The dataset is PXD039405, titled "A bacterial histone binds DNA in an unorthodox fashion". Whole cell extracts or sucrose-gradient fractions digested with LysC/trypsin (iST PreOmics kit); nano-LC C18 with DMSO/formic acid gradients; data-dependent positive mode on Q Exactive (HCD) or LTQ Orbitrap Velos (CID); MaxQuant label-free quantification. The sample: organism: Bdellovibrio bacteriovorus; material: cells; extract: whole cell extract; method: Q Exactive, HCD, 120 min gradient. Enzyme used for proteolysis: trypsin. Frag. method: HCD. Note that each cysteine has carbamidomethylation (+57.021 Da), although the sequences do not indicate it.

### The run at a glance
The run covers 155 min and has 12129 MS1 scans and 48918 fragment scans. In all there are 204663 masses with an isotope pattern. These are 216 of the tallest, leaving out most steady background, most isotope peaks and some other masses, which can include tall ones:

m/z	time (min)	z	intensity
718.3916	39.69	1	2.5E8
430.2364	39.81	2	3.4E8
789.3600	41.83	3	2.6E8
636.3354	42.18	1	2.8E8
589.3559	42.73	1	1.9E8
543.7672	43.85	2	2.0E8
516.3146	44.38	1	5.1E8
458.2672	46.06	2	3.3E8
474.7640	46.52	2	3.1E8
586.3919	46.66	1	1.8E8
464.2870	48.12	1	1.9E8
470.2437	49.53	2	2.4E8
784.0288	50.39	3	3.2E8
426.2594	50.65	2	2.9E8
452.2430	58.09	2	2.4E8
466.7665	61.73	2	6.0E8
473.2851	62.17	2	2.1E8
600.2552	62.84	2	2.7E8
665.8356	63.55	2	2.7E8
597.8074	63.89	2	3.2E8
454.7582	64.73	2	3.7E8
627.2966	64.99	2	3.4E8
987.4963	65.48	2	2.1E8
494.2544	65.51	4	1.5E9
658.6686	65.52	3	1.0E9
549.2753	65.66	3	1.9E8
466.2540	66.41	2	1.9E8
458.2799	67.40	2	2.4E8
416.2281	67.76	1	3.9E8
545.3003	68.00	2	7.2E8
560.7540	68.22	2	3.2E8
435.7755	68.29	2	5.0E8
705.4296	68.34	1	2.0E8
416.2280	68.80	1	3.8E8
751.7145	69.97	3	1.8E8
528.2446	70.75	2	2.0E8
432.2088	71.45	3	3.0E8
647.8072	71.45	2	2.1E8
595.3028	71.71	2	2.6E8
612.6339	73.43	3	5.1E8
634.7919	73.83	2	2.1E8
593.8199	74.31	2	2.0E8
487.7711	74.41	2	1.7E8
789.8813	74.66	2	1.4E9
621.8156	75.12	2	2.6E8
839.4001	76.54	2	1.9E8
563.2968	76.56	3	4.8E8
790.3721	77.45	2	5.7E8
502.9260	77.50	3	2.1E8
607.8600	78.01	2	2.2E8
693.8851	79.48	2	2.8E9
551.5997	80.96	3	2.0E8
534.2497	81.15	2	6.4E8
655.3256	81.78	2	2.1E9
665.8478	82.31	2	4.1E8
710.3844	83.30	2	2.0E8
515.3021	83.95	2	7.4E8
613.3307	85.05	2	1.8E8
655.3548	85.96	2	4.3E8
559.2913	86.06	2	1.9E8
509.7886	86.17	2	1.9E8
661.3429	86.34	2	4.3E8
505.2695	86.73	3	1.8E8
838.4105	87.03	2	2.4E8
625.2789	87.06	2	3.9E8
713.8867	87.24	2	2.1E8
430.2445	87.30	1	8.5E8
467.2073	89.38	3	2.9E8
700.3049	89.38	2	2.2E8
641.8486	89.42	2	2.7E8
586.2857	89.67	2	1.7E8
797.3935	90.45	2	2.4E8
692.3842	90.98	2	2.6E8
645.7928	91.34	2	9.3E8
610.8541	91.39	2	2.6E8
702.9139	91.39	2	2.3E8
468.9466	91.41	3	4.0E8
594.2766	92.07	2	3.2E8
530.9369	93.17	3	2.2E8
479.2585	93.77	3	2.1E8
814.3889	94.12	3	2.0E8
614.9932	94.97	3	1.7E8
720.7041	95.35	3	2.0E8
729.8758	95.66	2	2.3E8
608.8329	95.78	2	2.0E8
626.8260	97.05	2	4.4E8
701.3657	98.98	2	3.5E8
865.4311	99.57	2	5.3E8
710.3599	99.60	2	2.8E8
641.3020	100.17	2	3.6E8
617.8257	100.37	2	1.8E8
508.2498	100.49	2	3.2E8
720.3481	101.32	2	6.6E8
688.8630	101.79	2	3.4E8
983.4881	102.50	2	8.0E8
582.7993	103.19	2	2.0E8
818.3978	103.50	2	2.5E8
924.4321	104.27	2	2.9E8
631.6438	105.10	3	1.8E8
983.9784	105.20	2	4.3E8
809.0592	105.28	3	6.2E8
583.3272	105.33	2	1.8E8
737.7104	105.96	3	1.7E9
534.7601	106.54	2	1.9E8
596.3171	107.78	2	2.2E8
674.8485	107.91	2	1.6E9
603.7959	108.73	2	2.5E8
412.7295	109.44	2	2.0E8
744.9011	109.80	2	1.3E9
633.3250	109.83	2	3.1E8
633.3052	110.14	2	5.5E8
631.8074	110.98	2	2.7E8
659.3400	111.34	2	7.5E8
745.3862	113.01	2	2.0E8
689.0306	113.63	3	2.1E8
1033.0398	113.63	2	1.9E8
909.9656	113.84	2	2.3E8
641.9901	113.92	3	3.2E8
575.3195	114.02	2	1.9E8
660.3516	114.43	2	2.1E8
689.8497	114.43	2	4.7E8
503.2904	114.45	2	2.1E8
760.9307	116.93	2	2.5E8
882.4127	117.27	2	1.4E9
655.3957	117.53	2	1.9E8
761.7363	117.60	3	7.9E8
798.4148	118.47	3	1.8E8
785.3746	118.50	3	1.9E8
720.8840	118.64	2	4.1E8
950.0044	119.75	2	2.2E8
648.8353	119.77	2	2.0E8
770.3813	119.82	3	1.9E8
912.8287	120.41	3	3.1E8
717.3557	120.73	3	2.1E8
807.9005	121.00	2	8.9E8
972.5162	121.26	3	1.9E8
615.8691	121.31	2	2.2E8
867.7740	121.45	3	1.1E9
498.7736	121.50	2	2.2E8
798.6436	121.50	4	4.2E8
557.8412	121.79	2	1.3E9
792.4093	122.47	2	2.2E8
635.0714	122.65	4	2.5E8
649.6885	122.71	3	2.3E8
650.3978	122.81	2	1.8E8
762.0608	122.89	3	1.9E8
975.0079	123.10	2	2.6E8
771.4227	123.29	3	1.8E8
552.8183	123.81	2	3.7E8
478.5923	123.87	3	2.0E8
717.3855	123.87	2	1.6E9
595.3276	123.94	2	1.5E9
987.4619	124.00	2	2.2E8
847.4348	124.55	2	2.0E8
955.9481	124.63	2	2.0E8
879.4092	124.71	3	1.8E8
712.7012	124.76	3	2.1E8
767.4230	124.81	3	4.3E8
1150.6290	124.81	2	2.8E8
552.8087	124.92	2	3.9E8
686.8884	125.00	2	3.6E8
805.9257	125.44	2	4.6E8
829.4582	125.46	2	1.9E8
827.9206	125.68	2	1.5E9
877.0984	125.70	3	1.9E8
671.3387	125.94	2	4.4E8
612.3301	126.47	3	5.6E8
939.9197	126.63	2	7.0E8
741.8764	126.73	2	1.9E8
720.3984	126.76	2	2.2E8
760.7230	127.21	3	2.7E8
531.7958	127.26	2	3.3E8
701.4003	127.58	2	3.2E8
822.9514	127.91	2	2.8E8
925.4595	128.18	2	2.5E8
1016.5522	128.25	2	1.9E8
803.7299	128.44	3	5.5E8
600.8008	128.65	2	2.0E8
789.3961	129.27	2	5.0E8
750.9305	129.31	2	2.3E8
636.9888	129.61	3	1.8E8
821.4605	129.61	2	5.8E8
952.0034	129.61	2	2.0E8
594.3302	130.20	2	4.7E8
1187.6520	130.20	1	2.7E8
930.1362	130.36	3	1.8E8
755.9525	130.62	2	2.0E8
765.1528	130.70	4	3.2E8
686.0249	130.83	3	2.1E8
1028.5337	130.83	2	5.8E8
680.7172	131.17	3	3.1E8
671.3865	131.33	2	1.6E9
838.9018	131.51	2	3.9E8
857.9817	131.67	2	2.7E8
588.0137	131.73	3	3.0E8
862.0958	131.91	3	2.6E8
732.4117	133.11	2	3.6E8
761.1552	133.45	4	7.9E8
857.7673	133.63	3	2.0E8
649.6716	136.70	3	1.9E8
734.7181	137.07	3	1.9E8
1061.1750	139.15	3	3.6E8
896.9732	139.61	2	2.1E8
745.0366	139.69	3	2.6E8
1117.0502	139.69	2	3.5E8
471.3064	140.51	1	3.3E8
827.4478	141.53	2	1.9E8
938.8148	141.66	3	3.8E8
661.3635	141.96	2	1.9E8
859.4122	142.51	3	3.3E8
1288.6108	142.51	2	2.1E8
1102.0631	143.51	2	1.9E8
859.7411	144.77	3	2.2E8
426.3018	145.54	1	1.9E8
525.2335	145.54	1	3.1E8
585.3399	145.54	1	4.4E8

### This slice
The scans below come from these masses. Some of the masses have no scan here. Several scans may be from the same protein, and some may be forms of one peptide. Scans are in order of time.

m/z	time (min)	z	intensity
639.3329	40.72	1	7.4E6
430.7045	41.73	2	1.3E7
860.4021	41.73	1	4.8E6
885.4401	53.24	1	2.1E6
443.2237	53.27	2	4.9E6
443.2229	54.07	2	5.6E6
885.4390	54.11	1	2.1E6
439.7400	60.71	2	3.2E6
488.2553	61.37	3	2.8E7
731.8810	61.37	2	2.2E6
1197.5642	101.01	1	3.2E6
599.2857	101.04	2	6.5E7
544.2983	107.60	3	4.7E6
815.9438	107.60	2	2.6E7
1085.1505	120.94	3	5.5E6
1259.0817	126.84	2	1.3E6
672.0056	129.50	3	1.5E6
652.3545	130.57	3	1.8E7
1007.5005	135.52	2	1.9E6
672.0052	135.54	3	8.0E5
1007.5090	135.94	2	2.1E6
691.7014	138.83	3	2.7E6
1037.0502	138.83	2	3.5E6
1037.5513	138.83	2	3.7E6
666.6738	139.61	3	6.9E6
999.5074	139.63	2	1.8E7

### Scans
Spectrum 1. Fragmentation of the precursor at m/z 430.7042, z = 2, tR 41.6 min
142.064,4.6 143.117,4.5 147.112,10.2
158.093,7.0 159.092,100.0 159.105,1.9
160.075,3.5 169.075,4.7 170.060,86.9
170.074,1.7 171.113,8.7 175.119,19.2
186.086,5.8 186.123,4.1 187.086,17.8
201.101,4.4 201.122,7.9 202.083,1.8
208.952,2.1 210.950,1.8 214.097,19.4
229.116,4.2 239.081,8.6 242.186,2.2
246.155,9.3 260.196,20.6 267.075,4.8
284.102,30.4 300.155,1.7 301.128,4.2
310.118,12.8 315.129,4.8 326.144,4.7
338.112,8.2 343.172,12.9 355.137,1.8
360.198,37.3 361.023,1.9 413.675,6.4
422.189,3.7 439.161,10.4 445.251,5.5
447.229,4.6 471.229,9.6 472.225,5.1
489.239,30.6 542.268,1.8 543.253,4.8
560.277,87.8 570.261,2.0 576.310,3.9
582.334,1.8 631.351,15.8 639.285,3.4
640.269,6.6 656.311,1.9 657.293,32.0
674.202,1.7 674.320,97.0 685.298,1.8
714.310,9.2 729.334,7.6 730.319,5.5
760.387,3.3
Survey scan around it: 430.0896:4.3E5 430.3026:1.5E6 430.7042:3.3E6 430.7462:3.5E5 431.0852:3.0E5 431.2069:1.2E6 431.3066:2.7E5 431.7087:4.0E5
Peaks accounted for: y1 +R at 175.119 | y2 +A at 246.155 | y3 +N at 360.198 | y4 +E at 489.239 | y5 +A at 560.277 | y6 +N at 674.320 | b2 +WN at 301.128 | y1-NH3 at 158.093 | y3-NH3 at 343.172 | y4-H2O at 471.229 | y5-H2O at 542.268 | y5-NH3 at 543.253 | y6-H2O at 656.311 | y6-NH3 at 657.293 | b2-NH3 at 284.102 | b3-NH3 at 355.137 | parent-NH3++ at 422.189 | int NA at 186.086 | int NAE at 315.129 | Imm-W at 159.092
Best hit: WNAENAR
Estimated confidence: 99%
Alternative assignments: n/a

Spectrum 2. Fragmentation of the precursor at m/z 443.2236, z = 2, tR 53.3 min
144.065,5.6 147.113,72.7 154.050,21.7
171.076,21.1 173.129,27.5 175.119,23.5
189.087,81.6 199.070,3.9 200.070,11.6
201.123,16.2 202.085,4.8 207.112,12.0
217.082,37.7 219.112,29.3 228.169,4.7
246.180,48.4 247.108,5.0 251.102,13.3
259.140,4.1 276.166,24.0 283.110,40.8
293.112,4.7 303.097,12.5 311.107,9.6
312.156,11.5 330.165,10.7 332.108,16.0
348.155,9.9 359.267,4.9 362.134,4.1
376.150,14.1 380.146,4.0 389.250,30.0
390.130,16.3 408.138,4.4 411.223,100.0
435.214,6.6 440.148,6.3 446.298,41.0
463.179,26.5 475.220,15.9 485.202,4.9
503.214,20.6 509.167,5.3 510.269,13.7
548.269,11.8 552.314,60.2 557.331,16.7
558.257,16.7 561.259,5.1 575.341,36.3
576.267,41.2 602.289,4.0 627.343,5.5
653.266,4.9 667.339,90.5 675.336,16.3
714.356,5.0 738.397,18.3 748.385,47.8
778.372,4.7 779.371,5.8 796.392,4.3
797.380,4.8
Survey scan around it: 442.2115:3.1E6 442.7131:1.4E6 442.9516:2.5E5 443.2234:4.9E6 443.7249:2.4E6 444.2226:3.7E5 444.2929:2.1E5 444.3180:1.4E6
Peaks accounted for: y1 +K at 147.113 | y2 +V at 246.180 | y3 +I at 359.267 | y4 +S at 446.298 | y5 +E at 575.341 | y6 +Y at 738.397 | b2 +M[+15.9949]Y at 311.107 | b3 +E at 440.148 | y2-H2O at 228.169 | y5-H2O at 557.331 | b2-CH4SO at 247.108 | b3-CH4SO at 376.150 | b4-CH4SO at 463.179 | b4-H2O at 509.167 | b5-CH4SO at 576.267 | b6-CH4SO at 675.336 | a2 at 283.110 | parent-CH4SO++ at 411.223 | int ESI-H2O at 312.156 | int ESI at 330.165 | int YES-H2O at 362.134 | int YES at 380.146
Best hit: M[+15.9949]YESIVK
Estimated confidence: 99%
Alternative assignments: n/a
Likely co-fragmented peptide: SEDYLTR (2+), giving y1 at 175.119 | b2 at 217.082 | y2 at 276.166 | b3 at 332.108 | y3 at 389.250 | y4 at 552.314 | y5 at 667.339

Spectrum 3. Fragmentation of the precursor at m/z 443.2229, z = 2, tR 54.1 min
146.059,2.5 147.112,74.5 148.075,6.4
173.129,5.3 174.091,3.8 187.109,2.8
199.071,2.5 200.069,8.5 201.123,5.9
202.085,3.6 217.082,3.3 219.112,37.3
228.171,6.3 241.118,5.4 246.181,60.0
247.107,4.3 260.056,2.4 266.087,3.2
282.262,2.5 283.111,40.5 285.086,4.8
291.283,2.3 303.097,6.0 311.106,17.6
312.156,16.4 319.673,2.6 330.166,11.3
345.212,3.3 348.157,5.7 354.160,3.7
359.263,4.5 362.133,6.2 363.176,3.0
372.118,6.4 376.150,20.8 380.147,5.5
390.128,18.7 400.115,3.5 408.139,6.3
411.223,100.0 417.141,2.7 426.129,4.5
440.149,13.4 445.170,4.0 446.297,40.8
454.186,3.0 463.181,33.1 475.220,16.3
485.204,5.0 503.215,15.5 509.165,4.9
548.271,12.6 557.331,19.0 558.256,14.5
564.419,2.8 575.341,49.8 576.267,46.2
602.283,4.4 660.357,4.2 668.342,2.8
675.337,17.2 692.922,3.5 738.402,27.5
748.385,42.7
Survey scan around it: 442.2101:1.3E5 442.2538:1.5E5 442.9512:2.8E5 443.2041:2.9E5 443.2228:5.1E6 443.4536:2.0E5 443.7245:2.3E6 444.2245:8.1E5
The same precursor as scan 2. Shared peaks include that scan's b2, b3, y1, y2, y3, y4, y5 and y6.
Peaks accounted for: y1 +K at 147.112 | y2 +V at 246.181 | y3 +I at 359.263 | y4 +S at 446.297 | y5 +E at 575.341 | y6 +Y at 738.402 | b2 +M[+15.9949]Y at 311.106 | b3 +E at 440.149 | y2-H2O at 228.171 | y5-H2O at 557.331 | b2-CH4SO at 247.107 | b3-CH4SO at 376.150 | b4-CH4SO at 463.181 | b4-H2O at 509.165 | b5-CH4SO at 576.267 | b6-CH4SO at 675.337 | a2 at 283.111 | parent-CH4SO++ at 411.223 | int ESI-H2O at 312.156 | int ESI at 330.166 | int YES-H2O at 362.133 | int YES at 380.147
Best hit: M[+15.9949]YESIVK
Estimated confidence: 99%
Alternative assignments: n/a

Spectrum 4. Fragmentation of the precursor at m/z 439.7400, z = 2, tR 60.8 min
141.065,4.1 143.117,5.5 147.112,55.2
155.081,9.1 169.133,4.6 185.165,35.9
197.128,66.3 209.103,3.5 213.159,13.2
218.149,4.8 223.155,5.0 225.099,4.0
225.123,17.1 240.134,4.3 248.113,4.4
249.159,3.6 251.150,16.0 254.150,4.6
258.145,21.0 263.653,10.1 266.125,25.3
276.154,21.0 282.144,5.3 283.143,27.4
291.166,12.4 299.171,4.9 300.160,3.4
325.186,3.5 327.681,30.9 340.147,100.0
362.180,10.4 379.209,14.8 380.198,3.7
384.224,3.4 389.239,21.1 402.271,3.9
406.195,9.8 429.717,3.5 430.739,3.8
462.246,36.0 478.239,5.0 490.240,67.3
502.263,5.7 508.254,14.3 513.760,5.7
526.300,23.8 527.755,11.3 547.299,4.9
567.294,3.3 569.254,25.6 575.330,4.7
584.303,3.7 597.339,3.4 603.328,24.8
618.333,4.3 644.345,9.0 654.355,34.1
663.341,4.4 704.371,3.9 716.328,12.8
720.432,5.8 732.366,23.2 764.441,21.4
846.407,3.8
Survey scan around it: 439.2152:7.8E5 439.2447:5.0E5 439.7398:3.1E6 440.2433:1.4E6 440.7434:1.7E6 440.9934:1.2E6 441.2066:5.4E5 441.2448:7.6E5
Peaks accounted for: y1 +K at 147.112 | y2 +E at 276.154 | y3 +L at 389.239 | y4 +H at 526.300 | y4++ at 263.653 | y5 +A at 597.339 | y5++ at 299.171 | y6 +G at 654.355 | y6++ at 327.681 | y7++ +L at 384.224 | b2 +[-17.0265]-QL at 225.123 | b3 +G at 282.144 | b5 +AH at 490.240 | b6 +L at 603.328 | b7 +E at 732.366 | y2-H2O at 258.145 | a2 at 197.128 | a3 at 254.150 | a5 at 462.246 | a6 at 575.330 | a7 at 704.371 | int AH at 209.103 | int HL-CO at 223.155 | int HL at 251.150 | int GAH at 266.125 | int LGAH at 379.209
Best hit: [-17.0265]-QLGAHLEK
Estimated confidence: 99%
Alternative assignments: n/a

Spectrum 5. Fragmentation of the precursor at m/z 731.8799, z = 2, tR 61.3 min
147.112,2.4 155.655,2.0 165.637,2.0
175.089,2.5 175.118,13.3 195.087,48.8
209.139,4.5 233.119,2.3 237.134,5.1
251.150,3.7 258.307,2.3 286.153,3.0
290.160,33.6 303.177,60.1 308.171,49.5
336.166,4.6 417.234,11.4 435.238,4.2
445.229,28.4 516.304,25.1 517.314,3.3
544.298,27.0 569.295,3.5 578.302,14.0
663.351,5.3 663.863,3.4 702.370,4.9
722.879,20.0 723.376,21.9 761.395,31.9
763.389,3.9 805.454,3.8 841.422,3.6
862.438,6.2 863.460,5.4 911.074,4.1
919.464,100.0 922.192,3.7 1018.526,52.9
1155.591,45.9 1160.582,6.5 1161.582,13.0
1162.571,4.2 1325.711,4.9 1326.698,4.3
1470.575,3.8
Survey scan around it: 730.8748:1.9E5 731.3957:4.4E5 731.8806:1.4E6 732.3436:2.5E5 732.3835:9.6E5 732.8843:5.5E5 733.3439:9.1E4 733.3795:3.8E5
Peaks accounted for: y1 +R at 175.118 | y3 +GA at 303.177 | y7 at 761.395 | y8 +T at 862.438 | y9 +G at 919.464 | y10 +V at 1018.526 | y11 +H at 1155.591 | y11++ at 578.302 | y13 +GI at 1325.711 | y13++ at 663.351 | b2 +HG at 195.087 | b3 +I at 308.171 | b4 +H at 445.229 | b5 +V at 544.298 | b7 +GT at 702.370 | b11 at 1160.582 | y3-NH3 at 286.153 | y11-H2O++ at 569.295 | b3-H2O at 290.160 | a4 at 417.234 | a5 at 516.304 | parent-H2O++ at 722.879 | parent-NH3++ at 723.376 | int HV-CO at 209.139 | int HV at 237.134 | int IH at 251.150
Best hit: HGIHVGTPVFDGAR
Estimated confidence: 99%
Alternative assignments: n/a

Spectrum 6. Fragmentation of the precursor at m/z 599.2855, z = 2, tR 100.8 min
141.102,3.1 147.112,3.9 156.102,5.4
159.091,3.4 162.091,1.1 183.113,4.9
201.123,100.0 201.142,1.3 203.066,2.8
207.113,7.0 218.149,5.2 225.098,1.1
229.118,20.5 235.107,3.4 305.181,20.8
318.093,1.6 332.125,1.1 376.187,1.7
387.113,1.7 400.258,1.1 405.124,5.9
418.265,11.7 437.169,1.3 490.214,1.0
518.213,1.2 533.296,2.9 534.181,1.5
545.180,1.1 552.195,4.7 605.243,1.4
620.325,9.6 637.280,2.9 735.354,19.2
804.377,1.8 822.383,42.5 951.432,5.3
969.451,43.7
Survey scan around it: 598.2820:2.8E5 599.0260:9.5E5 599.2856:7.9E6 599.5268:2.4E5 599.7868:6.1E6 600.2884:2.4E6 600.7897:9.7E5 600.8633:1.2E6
Peaks accounted for: y1 +K at 147.112 | y2 +A at 218.149 | y3 +S at 305.181 | y4 +I at 418.265 | y5 +D at 533.296 | y6 +S at 620.325 | y7 +D at 735.354 | y8 +S at 822.383 | y9 +F at 969.451 | b2 +DI at 229.118 | b3 +F at 376.187 | y4-H2O at 400.258 | y8-H2O at 804.377 | y9-H2O at 951.432 | a2 at 201.123 | int SD at 203.066 | int FS-CO at 207.113 | int FS at 235.107 | int DSD at 318.093 | int SDSD at 405.124 | int FSDS at 437.169
Best hit: DIFSDSDISAK
Estimated confidence: 99%
Alternative assignments: n/a

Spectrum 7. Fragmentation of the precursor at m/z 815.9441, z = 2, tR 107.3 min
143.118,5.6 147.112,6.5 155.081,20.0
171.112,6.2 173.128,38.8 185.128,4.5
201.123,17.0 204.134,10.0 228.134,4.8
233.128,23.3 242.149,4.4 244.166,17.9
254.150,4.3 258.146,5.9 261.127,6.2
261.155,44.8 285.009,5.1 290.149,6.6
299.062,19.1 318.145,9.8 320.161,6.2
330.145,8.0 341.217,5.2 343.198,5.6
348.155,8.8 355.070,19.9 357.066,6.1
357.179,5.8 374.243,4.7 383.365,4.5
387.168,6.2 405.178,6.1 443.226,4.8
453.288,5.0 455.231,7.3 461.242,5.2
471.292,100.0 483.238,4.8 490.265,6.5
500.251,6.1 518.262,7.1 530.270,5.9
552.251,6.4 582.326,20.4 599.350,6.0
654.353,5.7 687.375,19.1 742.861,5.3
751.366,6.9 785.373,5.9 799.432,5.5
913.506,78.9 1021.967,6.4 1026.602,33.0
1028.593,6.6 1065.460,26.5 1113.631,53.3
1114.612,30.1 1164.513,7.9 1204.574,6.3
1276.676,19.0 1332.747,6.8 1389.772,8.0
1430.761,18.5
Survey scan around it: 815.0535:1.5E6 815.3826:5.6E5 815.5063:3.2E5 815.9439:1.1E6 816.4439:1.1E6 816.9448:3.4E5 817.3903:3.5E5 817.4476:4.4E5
Peaks accounted for: y1 +K at 147.112 | y2 +G at 204.134 | y3 +G at 261.155 | y4 +L at 374.243 | y5 +P at 471.292 | y6 +Q at 599.350 | y9 +VSQ at 913.506 | y10 +L at 1026.602 | y11 +S at 1113.631 | y12 +Y at 1276.676 | y13++ +P at 687.375 | y14 +G at 1430.761 | b2 +SI at 201.123 | b3 +G at 258.146 | b5 +PY at 518.262 | y6-NH3 at 582.326 | b5-H2O at 500.251 | b8-H2O at 799.432 | a2 at 173.128 | a5 at 490.265 | int IG-CO at 143.118 | int GP at 155.081 | int IG at 171.112 | int LGG at 228.134 | int GPY at 318.145 | int PYS-H2O at 330.145 | int PYS at 348.155 | int GPYS at 405.178 | int VSQQ at 443.226 | int PYSL at 461.242
Best hit: SIGPYSLVSQQPLGGK
Estimated confidence: 99%
Alternative assignments: n/a

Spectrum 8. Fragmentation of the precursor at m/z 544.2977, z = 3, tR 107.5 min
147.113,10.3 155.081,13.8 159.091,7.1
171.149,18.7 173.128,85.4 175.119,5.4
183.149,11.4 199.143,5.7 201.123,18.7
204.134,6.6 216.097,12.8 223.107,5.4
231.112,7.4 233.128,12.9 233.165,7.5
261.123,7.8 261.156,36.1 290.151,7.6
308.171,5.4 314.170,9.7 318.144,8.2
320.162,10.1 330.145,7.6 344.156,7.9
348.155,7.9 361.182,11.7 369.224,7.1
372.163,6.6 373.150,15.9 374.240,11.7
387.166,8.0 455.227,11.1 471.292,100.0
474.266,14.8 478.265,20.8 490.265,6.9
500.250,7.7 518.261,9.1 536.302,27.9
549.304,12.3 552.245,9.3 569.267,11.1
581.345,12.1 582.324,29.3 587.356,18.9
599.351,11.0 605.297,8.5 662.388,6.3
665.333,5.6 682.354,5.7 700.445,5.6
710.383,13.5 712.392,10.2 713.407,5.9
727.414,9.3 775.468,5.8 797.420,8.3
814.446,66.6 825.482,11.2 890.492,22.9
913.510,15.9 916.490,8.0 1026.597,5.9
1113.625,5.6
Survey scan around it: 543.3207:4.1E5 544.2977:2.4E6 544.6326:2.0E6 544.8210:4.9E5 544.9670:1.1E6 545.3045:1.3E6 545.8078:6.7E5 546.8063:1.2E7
The same neutral mass as scan 7, in a different charge state and at about the same time. Shared peaks include scan 7's y2, y3, y4, y5, y6, y9, y10 and y11.
Peaks accounted for: y1 +K at 147.113 | y2 +G at 204.134 | y3 +G at 261.156 | y4 +L at 374.240 | y5 +P at 471.292 | y6 +Q at 599.351 | y7 +Q at 727.414 | y8 +S at 814.446 | y9 +V at 913.510 | y10 +L at 1026.597 | y11 +S at 1113.625 | b2 +SI at 201.123 | b5 +GPY at 518.261 | b6 +S at 605.297 | y6-NH3 at 582.324 | y7-NH3 at 710.383 | y8-NH3 at 797.420 | b5-H2O at 500.250 | a2 at 173.128 | a5 at 490.265 | int GP at 155.081 | int SQ at 216.097 | int PY-CO at 233.128 | int PY at 261.123 | int GPY at 318.144 | int PYS-H2O at 330.145 | int SQQ at 344.156 | int PYS at 348.155
Best hit: SIGPYSLVSQQPLGGK
Estimated confidence: 99%
Alternative assignments: n/a

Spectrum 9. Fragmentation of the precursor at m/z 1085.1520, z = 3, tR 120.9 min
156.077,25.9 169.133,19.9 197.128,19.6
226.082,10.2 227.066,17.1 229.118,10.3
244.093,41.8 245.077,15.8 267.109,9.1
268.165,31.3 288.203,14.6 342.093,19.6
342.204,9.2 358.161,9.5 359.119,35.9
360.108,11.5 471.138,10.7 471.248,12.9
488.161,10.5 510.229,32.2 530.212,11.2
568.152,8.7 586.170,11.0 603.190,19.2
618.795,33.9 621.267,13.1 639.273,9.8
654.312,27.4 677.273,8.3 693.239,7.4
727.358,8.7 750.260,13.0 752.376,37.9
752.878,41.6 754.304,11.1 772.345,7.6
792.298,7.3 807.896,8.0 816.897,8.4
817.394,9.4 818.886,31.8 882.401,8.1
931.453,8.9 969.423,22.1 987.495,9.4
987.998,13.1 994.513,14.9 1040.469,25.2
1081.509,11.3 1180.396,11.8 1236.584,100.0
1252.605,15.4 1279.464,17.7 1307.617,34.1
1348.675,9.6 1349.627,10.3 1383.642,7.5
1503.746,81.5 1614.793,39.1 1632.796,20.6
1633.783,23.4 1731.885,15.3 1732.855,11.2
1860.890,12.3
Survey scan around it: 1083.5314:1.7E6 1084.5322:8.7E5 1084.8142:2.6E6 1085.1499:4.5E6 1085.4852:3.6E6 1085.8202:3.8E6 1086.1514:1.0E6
Peaks accounted for: y1 +H at 156.077 | y4 +PEQ at 510.229 | y5 +E at 639.273 | y6 +D at 754.304 | y7 +K at 882.401 | y8 +S at 969.423 | y9 +A at 1040.469 | y11 +PV at 1236.584 | y11++ at 618.795 | y12 +A at 1307.617 | y12++ at 654.312 | y14 +PV at 1503.746 | y14++ at 752.376 | y15 +E at 1632.796 | y15++ at 816.897 | y16 +V at 1731.885 | y17 +E at 1860.890 | y18++ +I at 987.495 | b2 +DQ at 244.093 | b3 +D at 359.119 | b4 +E at 488.161 | b5 +D at 603.190 | b6 +F at 750.260 | b10 at 1180.396 | b11 +V at 1279.464 | y2-NH3 at 267.109 | y5-H2O at 621.267 | y15-H2O at 1614.793 | y15-H2O++ at 807.896 | b2-H2O at 226.082 | b2-NH3 at 227.066 | b3-NH3 at 342.093 | b4-NH3 at 471.138 | b5-NH3 at 586.170 | int PV-CO at 169.133 | int PV at 197.128 | int EV at 229.118 | int DE at 245.077 | int PVA at 268.165 | int EVI at 342.204 | int EEV at 358.161 | int EEVI at 471.248 | y14++ 13C at 752.878 | y15++ 13C at 817.394 | y18++ 13C at 987.998
Best hit: DQDEDFGDEEVIEVEPVAPVASKDEPEQH isolated at M+1
Estimated confidence: 99%
Alternative assignments: n/a

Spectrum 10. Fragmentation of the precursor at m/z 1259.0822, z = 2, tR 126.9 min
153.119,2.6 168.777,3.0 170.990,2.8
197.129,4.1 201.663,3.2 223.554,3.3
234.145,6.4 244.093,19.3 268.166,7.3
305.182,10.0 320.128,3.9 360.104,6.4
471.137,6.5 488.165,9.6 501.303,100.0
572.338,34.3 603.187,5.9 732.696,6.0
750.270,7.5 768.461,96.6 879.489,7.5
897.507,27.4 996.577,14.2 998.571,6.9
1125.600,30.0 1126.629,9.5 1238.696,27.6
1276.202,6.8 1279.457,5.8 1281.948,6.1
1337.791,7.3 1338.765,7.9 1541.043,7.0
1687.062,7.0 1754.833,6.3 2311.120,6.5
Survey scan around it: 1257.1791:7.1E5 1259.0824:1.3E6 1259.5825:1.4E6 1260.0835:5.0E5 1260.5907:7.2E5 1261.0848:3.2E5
Peaks accounted for: y2 +SK at 234.145 | y3 +A at 305.182 | y5 +PV at 501.303 | y6 +A at 572.338 | y8 +PV at 768.461 | y9 +E at 897.507 | y10 +V at 996.577 | y11 +E at 1125.600 | y12 +I at 1238.696 | y13 +V at 1337.791 | b2 +DQ at 244.093 | b4 +DE at 488.165 | b5 +D at 603.187 | b6 +F at 750.270 | b11 at 1279.457 | y9-H2O at 879.489 | b4-NH3 at 471.137 | int PV at 197.129 | int PVA at 268.166 | int DED at 360.104
Best hit: DQDEDFGDEEVIEVEPVAPVASK
Estimated confidence: 99%
Alternative assignments: n/a

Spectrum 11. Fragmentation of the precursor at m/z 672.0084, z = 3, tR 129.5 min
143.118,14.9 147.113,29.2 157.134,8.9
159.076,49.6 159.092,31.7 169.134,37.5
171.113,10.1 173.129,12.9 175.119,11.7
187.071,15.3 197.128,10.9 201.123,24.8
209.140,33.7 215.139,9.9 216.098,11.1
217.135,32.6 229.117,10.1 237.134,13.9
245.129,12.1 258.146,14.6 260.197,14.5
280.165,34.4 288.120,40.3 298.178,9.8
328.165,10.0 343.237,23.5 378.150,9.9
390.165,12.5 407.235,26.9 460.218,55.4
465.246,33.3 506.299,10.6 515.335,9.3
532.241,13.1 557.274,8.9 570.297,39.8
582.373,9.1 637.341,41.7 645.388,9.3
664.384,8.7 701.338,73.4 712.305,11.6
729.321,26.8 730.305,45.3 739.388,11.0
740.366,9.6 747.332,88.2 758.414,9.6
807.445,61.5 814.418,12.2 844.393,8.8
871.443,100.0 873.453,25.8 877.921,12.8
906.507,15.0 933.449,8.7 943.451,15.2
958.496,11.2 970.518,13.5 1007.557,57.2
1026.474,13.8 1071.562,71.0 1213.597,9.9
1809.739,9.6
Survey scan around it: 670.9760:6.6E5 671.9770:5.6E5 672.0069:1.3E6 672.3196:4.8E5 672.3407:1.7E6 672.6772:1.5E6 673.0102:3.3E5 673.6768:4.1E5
Peaks accounted for: y1 +K at 147.113 | y2 +L at 260.197 | y3 +M[+15.9949] at 407.235 | y4 +Y at 570.297 | y5 +M at 701.338 | y6 +I at 814.418 | y7 +G at 871.443 | y8 +V at 970.518 | y9 +T at 1071.562 | b2 +TG at 159.076 | b3 +E at 288.120 | b5 +PF at 532.241 | b7 +TN at 747.332 | b8 +P at 844.393 | b9 +V at 943.451 | y3-CH4SO at 343.237 | y4-CH4SO at 506.299 | y5-CH4SO at 637.341 | y7-CH4SO at 807.445 | y9-CH4SO at 1007.557 | b7-H2O at 729.321 | b7-NH3 at 730.305 | int GI-CO at 143.118 | int PV-CO at 169.134 | int GI at 171.113 | int VT-CO at 173.129 | int GE at 187.071 | int PV at 197.128 | int VT at 201.123 | int TN at 216.098 | int PF-CO at 217.135 | int PF at 245.129 | int TVG at 258.146 | int PVT-H2O at 280.165 | int PVT at 298.178 | int PFTN at 460.218 | int PFTNP at 557.274
Best hit: TGEPFTNPVTVGIMYM[+15.9949]LK
Estimated confidence: 99%
Alternative assignments: n/a

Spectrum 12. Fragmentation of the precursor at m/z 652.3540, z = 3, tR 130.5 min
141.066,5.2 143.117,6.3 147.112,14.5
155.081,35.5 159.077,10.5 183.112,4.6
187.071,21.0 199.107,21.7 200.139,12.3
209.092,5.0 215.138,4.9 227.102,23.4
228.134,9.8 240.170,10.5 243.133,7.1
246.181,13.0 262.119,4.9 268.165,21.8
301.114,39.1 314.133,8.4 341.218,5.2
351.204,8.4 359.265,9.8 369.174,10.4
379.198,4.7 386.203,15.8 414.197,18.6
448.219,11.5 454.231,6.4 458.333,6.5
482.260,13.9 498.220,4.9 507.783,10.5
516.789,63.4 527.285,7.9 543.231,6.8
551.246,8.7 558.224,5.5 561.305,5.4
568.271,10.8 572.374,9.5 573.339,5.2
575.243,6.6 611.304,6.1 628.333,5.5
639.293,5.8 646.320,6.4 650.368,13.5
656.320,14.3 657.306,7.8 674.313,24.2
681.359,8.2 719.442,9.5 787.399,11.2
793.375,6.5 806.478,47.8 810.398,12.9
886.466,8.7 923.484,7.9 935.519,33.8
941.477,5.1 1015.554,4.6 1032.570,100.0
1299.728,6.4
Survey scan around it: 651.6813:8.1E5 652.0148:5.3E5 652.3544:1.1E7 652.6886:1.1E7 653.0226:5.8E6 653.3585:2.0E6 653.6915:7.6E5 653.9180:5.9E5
Peaks accounted for: y1 +K at 147.112 | y2 +V at 246.181 | y3 +L at 359.265 | y4 +V at 458.333 | y5 +N at 572.374 | y6 +F at 719.442 | y7 +S at 806.478 | y8 +E at 935.519 | y9 +P at 1032.570 | y9++ at 516.789 | y12 +PGL at 1299.728 | y12++ at 650.368 | b2 +GE at 187.071 | b3 +N at 301.114 | b4 +I at 414.197 | b5 +L at 527.285 | b6 +E at 656.320 | b8 +PG at 810.398 | b9 +L at 923.484 | y9-H2O++ at 507.783 | b6-NH3 at 639.293 | b8-NH3 at 793.375 | a2 at 159.077 | a4 at 386.203 | a6 at 628.333 | int PG at 155.081 | int EP-CO at 199.107 | int NI-CO at 200.139 | int EP-H2O at 209.092 | int LE-CO at 215.138 | int EP at 227.102 | int NI at 228.134 | int LE at 243.133 | int FN at 262.119 | int PGL at 268.165 | int PES at 314.133 | int NIL at 341.218 | int SFNV at 448.219 | int PESFN at 575.243 | int PESFNV at 674.313
Best hit: GENILEPGLPESFNVLVK
Estimated confidence: 99%
Alternative assignments: n/a

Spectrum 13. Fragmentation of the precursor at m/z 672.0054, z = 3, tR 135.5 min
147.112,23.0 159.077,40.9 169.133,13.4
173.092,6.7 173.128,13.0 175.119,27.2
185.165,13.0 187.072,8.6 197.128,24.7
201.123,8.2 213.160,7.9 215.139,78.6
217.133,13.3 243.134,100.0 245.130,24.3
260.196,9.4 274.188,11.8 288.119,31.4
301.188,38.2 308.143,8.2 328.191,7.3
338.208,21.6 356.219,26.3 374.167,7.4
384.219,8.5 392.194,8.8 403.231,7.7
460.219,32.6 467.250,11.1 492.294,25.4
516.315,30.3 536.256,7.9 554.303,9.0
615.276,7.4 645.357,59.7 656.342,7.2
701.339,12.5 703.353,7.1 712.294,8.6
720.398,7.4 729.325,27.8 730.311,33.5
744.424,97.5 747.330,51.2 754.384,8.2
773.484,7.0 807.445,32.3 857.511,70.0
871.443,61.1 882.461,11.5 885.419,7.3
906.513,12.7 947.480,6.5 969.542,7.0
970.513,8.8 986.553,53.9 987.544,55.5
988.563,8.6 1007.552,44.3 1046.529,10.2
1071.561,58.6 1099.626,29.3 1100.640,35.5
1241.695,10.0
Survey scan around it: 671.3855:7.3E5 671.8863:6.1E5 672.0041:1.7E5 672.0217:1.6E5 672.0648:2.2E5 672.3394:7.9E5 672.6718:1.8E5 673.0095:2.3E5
The same precursor as scan 11, but 6 min later. A modification may sit on another residue here, which would move the fragments between the two sites. Recurring here: that scan's b3, b7, y1, y2, y5, y7, y8 and y9.
Peaks accounted for: y1 +K at 147.112 | y2 +L at 260.196 | y4 +YM at 554.303 | y5 +M[+15.9949] at 701.339 | y7 +GI at 871.443 | y8 +V at 970.513 | y9 +T at 1071.561 | b2 +TG at 159.077 | b3 +E at 288.119 | b7 at 747.330 | y7-CH4SO at 807.445 | y8-CH4SO at 906.513 | b6-H2O at 615.276 | b7-H2O at 729.325 | b7-NH3 at 730.311 | int PFTN at 460.219 | int PFTNPV at 656.342
Best hit: TGEPFTNPVTVGIM[+15.9949]YMLK
Estimated confidence: 90%
Alternative assignments: TGEPFTNPVTVGIMYM[+15.9949]LK (10%)
The fragments leave the site open.
Likely co-fragmented peptide: ELLELVELEVR (2+), giving y1 at 175.119 | b2 at 243.134 | y2 at 274.188 | b3 at 356.219 | y3 at 403.231 | y4 at 516.315 | y5 at 645.357 | y6 at 744.424 | y7 at 857.511 | y8 at 986.553

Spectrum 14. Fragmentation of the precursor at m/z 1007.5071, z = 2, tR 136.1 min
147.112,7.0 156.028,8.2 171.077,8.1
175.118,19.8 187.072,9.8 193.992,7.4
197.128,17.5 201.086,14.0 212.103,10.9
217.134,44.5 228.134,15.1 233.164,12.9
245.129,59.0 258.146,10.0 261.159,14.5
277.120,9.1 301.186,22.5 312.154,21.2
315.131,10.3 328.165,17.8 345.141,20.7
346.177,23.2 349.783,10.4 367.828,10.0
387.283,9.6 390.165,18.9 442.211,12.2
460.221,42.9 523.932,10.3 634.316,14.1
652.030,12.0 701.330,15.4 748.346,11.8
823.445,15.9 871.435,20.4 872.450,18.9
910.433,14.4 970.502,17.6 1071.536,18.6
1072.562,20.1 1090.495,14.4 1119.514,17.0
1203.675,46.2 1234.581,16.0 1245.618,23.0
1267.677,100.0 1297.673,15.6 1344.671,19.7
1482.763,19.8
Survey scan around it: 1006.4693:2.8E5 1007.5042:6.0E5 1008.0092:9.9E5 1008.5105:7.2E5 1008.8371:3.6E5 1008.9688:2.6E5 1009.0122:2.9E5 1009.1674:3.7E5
Same neutral mass as scan 11, at another charge, but 7 min later. Recurring here: that scan's y1, y5, y7 and y8.
Peaks accounted for: y1 +K at 147.112 | y5 at 701.330 | y7 +GI at 871.435 | y8 +V at 970.502 | y9 +T at 1071.536 | y11 +PV at 1267.677 | y13 +TN at 1482.763 | y11-CH4SO at 1203.675 | int PFT-H2O at 328.165 | int PFT at 346.177
Best hit: TGEPFTNPVTVGIMYM[+15.9949]LK
Estimated confidence: 55%
Alternative assignments: TGEPFTNPVTVGIM[+15.9949]YMLK (35%)
The fragments leave the site open.

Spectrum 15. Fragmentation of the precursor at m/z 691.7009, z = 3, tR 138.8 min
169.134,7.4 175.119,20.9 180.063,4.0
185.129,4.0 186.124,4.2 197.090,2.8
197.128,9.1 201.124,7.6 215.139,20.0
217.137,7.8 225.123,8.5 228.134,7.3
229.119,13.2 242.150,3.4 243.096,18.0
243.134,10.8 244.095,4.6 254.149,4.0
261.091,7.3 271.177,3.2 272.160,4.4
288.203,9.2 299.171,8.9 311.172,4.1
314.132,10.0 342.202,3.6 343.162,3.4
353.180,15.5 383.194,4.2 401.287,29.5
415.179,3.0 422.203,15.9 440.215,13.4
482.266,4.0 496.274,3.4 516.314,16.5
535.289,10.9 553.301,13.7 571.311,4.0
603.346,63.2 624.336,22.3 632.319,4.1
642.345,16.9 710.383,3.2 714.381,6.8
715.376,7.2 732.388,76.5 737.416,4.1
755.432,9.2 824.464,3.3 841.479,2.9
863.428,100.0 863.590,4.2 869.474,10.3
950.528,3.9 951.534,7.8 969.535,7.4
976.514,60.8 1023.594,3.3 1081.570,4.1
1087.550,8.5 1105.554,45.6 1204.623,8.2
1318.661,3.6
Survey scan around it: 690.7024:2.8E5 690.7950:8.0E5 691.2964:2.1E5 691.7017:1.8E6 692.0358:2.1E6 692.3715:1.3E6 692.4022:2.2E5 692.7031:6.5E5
Peaks accounted for: y1 +R at 175.119 | y2 +L at 288.203 | y3 +I at 401.287 | y4 +D at 516.314 | y5 +S at 603.346 | y6 +E at 732.388 | y7 +M at 863.428 | y8 +L at 976.514 | y9 +E at 1105.554 | y10 +V at 1204.623 | y11 +N at 1318.661 | b2 +EL at 243.134 | b5 +QSL at 571.311 | b6 +A at 642.345 | b7 +L at 755.432 | b8 +N at 869.474 | y2-NH3 at 271.177 | y6-H2O at 714.381 | y9-H2O at 1087.550 | b2-H2O at 225.123 | b3-H2O at 353.180 | b4-H2O at 440.215 | b5-H2O at 553.301 | b6-H2O at 624.336 | b7-H2O at 737.416 | b9-H2O at 950.528 | a2 at 215.139 | a8 at 841.479 | int LA at 185.129 | int SL at 201.124 | int LN at 228.134 | int VE at 229.119 | int LQ at 242.150 | int SLA-H2O at 254.149 | int ME at 261.091 | int SLA at 272.160 | int ALN at 299.171 | int VEL at 342.202 | int NVE at 343.162
Best hit: ELQSLALNVELMESDILR
Estimated confidence: 99%
Alternative assignments: n/a

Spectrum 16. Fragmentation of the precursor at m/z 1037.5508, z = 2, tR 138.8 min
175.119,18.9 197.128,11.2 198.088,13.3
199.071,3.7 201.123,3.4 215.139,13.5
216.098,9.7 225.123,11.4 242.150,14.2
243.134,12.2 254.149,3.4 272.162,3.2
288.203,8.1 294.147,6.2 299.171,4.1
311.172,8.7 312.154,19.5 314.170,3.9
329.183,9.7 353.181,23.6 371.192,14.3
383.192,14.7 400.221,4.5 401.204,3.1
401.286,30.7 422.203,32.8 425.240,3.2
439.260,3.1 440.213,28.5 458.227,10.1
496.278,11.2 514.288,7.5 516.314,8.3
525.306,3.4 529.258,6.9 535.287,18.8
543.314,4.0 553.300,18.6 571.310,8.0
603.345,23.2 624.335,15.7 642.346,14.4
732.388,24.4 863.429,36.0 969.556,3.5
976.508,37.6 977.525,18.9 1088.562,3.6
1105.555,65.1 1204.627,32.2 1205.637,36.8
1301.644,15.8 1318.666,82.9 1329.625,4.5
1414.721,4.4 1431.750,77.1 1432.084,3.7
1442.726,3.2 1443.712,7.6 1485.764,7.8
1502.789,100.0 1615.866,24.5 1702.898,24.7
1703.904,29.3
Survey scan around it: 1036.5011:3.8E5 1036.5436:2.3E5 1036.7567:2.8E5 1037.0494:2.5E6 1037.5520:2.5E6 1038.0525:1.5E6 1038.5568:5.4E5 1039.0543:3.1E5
Peaks accounted for: y1 +R at 175.119 | y2 +L at 288.203 | y3 +I at 401.286 | y4 +D at 516.314 | y5 +S at 603.345 | y6 +E at 732.388 | y7 +M at 863.429 | y8 +L at 976.508 | y9 +E at 1105.555 | y10 +V at 1204.627 | y11 +N at 1318.666 | y12 +L at 1431.750 | y13 +A at 1502.789 | y14 +L at 1615.866 | y15 +S at 1702.898 | b2 +EL at 243.134 | b3 +Q at 371.192 | b4 +S at 458.227 | b5 +L at 571.310 | b6 +A at 642.346 | y11-NH3 at 1301.644 | y12-NH3 at 1414.721 | y13-NH3 at 1485.764 | b2-H2O at 225.123 | b3-H2O at 353.181 | b4-H2O at 440.213 | b5-H2O at 553.300 | b6-H2O at 624.335 | a2 at 215.139 | a5 at 543.314 | int QS-H2O at 198.088 | int SL at 201.123 | int QS at 216.098 | int LQ at 242.150 | int SLA-H2O at 254.149 | int SLA at 272.162 | int ALN at 299.171 | int LQS-H2O at 311.172 | int LQS at 329.183 | int QSLA at 400.221 | y10 13C at 1205.637 | y15 13C at 1703.904
Best hit: ELQSLALNVELMESDILR isolated at M+1
Estimated confidence: 99%
Alternative assignments: n/a

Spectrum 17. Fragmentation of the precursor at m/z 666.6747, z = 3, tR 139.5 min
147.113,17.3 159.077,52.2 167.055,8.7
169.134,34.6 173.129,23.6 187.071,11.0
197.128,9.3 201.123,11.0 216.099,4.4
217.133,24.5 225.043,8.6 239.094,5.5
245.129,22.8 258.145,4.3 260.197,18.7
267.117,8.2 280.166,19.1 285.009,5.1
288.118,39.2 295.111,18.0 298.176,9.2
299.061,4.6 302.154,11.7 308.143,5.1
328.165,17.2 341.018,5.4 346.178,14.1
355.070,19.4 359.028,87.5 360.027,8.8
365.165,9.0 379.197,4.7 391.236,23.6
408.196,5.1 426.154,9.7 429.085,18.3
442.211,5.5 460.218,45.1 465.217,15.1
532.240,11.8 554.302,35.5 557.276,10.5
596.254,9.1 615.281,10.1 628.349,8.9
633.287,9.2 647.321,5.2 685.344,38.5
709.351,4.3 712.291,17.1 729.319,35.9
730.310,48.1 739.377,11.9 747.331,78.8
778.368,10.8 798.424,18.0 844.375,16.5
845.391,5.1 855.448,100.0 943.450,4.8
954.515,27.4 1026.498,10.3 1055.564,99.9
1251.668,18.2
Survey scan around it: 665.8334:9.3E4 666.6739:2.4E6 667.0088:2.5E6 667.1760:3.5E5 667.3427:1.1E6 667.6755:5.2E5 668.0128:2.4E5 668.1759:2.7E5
Against scan 13, this peptide measures about 15.99 Da lighter. Shared peaks include that scan's b2, b3, b7, y1, y2 and y4. Shifted by that mass: scan 13's y5 to 685.344, y7 to 855.448, y8 to 954.515, y9 to 1055.564.
Peaks accounted for: y1 +K at 147.113 | y2 +L at 260.197 | y3 +M at 391.236 | y4 +Y at 554.302 | y5 +M at 685.344 | y6 +I at 798.424 | y7 +G at 855.448 | y8 +V at 954.515 | y9 +T at 1055.564 | b2 +TG at 159.077 | b3 +E at 288.118 | b5 +PF at 532.240 | b6 +T at 633.287 | b7 +N at 747.331 | b8 +P at 844.375 | b9 +V at 943.450 | b6-H2O at 615.281 | b7-H2O at 729.319 | b7-NH3 at 730.310 | b10-H2O at 1026.498 | int PV-CO at 169.134 | int VT-CO at 173.129 | int GE at 187.071 | int PV at 197.128 | int VT at 201.123 | int TN at 216.099 | int PF-CO at 217.133 | int PF at 245.129 | int TVG at 258.145 | int MY-CO at 267.117 | int PVT-H2O at 280.166 | int MY at 295.111 | int PVT at 298.176 | int GIM at 302.154 | int PFT-H2O at 328.165 | int PFT at 346.178 | int IMY at 408.196 | int MYM at 426.154 | int PFTN at 460.218 | int GIMY at 465.217 | int PFTNP at 557.276
Best hit: TGEPFTNPVTVGIMYMLK
Estimated confidence: 99%
Alternative assignments: n/a

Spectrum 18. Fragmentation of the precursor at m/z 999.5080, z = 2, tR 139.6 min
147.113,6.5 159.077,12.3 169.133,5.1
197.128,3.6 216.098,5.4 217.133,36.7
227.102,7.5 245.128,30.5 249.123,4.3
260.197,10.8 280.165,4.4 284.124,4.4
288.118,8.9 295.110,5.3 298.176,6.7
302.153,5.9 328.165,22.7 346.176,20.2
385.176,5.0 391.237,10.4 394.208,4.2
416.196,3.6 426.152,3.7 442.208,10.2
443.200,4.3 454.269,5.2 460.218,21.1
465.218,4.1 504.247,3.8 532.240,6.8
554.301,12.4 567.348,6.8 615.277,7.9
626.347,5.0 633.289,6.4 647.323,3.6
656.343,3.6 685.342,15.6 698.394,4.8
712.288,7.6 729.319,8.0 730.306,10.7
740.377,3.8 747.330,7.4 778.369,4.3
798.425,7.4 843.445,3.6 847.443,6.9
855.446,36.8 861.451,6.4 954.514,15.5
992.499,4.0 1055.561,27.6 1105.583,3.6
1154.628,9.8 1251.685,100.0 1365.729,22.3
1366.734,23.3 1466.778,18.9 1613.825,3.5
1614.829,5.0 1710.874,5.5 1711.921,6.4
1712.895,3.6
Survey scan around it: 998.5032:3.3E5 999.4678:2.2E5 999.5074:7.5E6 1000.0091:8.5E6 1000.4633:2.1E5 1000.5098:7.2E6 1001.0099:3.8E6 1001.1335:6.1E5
Same neutral mass as scan 17, in a different charge state and at about the same time. Recurring here: that scan's y2, y3, y4, y5, y6, y7, y8 and y9.
Peaks accounted for: y1 +K at 147.113 | y2 +L at 260.197 | y3 +M at 391.237 | y4 +Y at 554.301 | y5 +M at 685.342 | y6 +I at 798.425 | y7 +G at 855.446 | y8 +V at 954.514 | y9 +T at 1055.561 | y10 +V at 1154.628 | y11 +P at 1251.685 | y11++ at 626.347 | y12 +N at 1365.729 | y13 +T at 1466.778 | y14 +F at 1613.825 | b2 +TG at 159.077 | b3 +E at 288.118 | b4 +P at 385.176 | b5 +F at 532.240 | b6 +T at 633.289 | b7 +N at 747.330 | y15-NH3++ at 847.443 | b6-H2O at 615.277 | b7-H2O at 729.319 | b7-NH3 at 730.306 | a5 at 504.247 | int PV-CO at 169.133 | int PV at 197.128 | int TN at 216.098 | int PF-CO at 217.133 | int EP at 227.102 | int PF at 245.128 | int FT at 249.123 | int PVT-H2O at 280.165 | int GEP at 284.124 | int MY at 295.110 | int PVT at 298.176 | int GIM at 302.153 | int PFT-H2O at 328.165 | int PFT at 346.176 | int MYM at 426.152 | int PVTVG at 454.269 | int PFTN at 460.218 | int GIMY at 465.218 | int PVTVGI at 567.348 | int PFTNPV at 656.343 | y12 13C at 1366.734 | y14 13C at 1614.829
Best hit: TGEPFTNPVTVGIMYMLK
Estimated confidence: 99%
Alternative assignments: n/a

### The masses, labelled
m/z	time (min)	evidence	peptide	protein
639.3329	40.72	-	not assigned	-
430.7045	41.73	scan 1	WNAENAR	rpoB
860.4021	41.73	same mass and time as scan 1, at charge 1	WNAENAR	rpoB
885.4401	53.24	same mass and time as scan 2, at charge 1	M[+15.9949]YESIVK	rpoB
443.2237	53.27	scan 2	M[+15.9949]YESIVK	rpoB
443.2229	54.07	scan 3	M[+15.9949]YESIVK	rpoB
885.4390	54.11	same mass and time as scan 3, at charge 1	M[+15.9949]YESIVK	rpoB
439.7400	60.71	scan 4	[-17.0265]-QLGAHLEK	rpoB
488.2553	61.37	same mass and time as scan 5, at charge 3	HGIHVGTPVFDGAR	rpoB
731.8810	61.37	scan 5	HGIHVGTPVFDGAR	rpoB
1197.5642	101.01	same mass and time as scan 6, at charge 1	DIFSDSDISAK	rpoB
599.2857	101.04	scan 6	DIFSDSDISAK	rpoB
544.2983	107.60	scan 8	SIGPYSLVSQQPLGGK	rpoB
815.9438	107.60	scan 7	SIGPYSLVSQQPLGGK	rpoB
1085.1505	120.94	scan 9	DQDEDFGDEEVIEVEPVAPVASKDEPEQH isolated at M+1	rpoB
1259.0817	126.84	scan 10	DQDEDFGDEEVIEVEPVAPVASK	rpoB
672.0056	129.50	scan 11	TGEPFTNPVTVGIMYM[+15.9949]LK	rpoB
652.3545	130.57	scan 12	GENILEPGLPESFNVLVK	rpoB
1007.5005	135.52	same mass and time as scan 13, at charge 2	TGEPFTNPVTVGIM[+15.9949]YMLK (site uncertain)	rpoB
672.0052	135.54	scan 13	TGEPFTNPVTVGIM[+15.9949]YMLK (site uncertain)	rpoB
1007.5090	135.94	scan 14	TGEPFTNPVTVGIMYM[+15.9949]LK (site uncertain)	rpoB
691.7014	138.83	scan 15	ELQSLALNVELMESDILR	rpoB
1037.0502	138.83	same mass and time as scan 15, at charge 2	ELQSLALNVELMESDILR	rpoB
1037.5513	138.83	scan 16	ELQSLALNVELMESDILR isolated at M+1	rpoB
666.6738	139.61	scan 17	TGEPFTNPVTVGIMYMLK	rpoB
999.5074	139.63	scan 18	TGEPFTNPVTVGIMYMLK	rpoB

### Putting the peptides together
- Scans 1, 2, 3, 4, 5, 6, 7, 8, 9, 10, 11, 12, 13, 14, 15, 16, 17 and 18: 11 peptides of DNA-directed RNA polymerase subunit beta (rpoB, Q6MJ09). These scans cover residues 1168-1182, 1187-1197, 1215-1228, 1254-1271, 1284-1299 and 1341-1412 of its 1412 residues.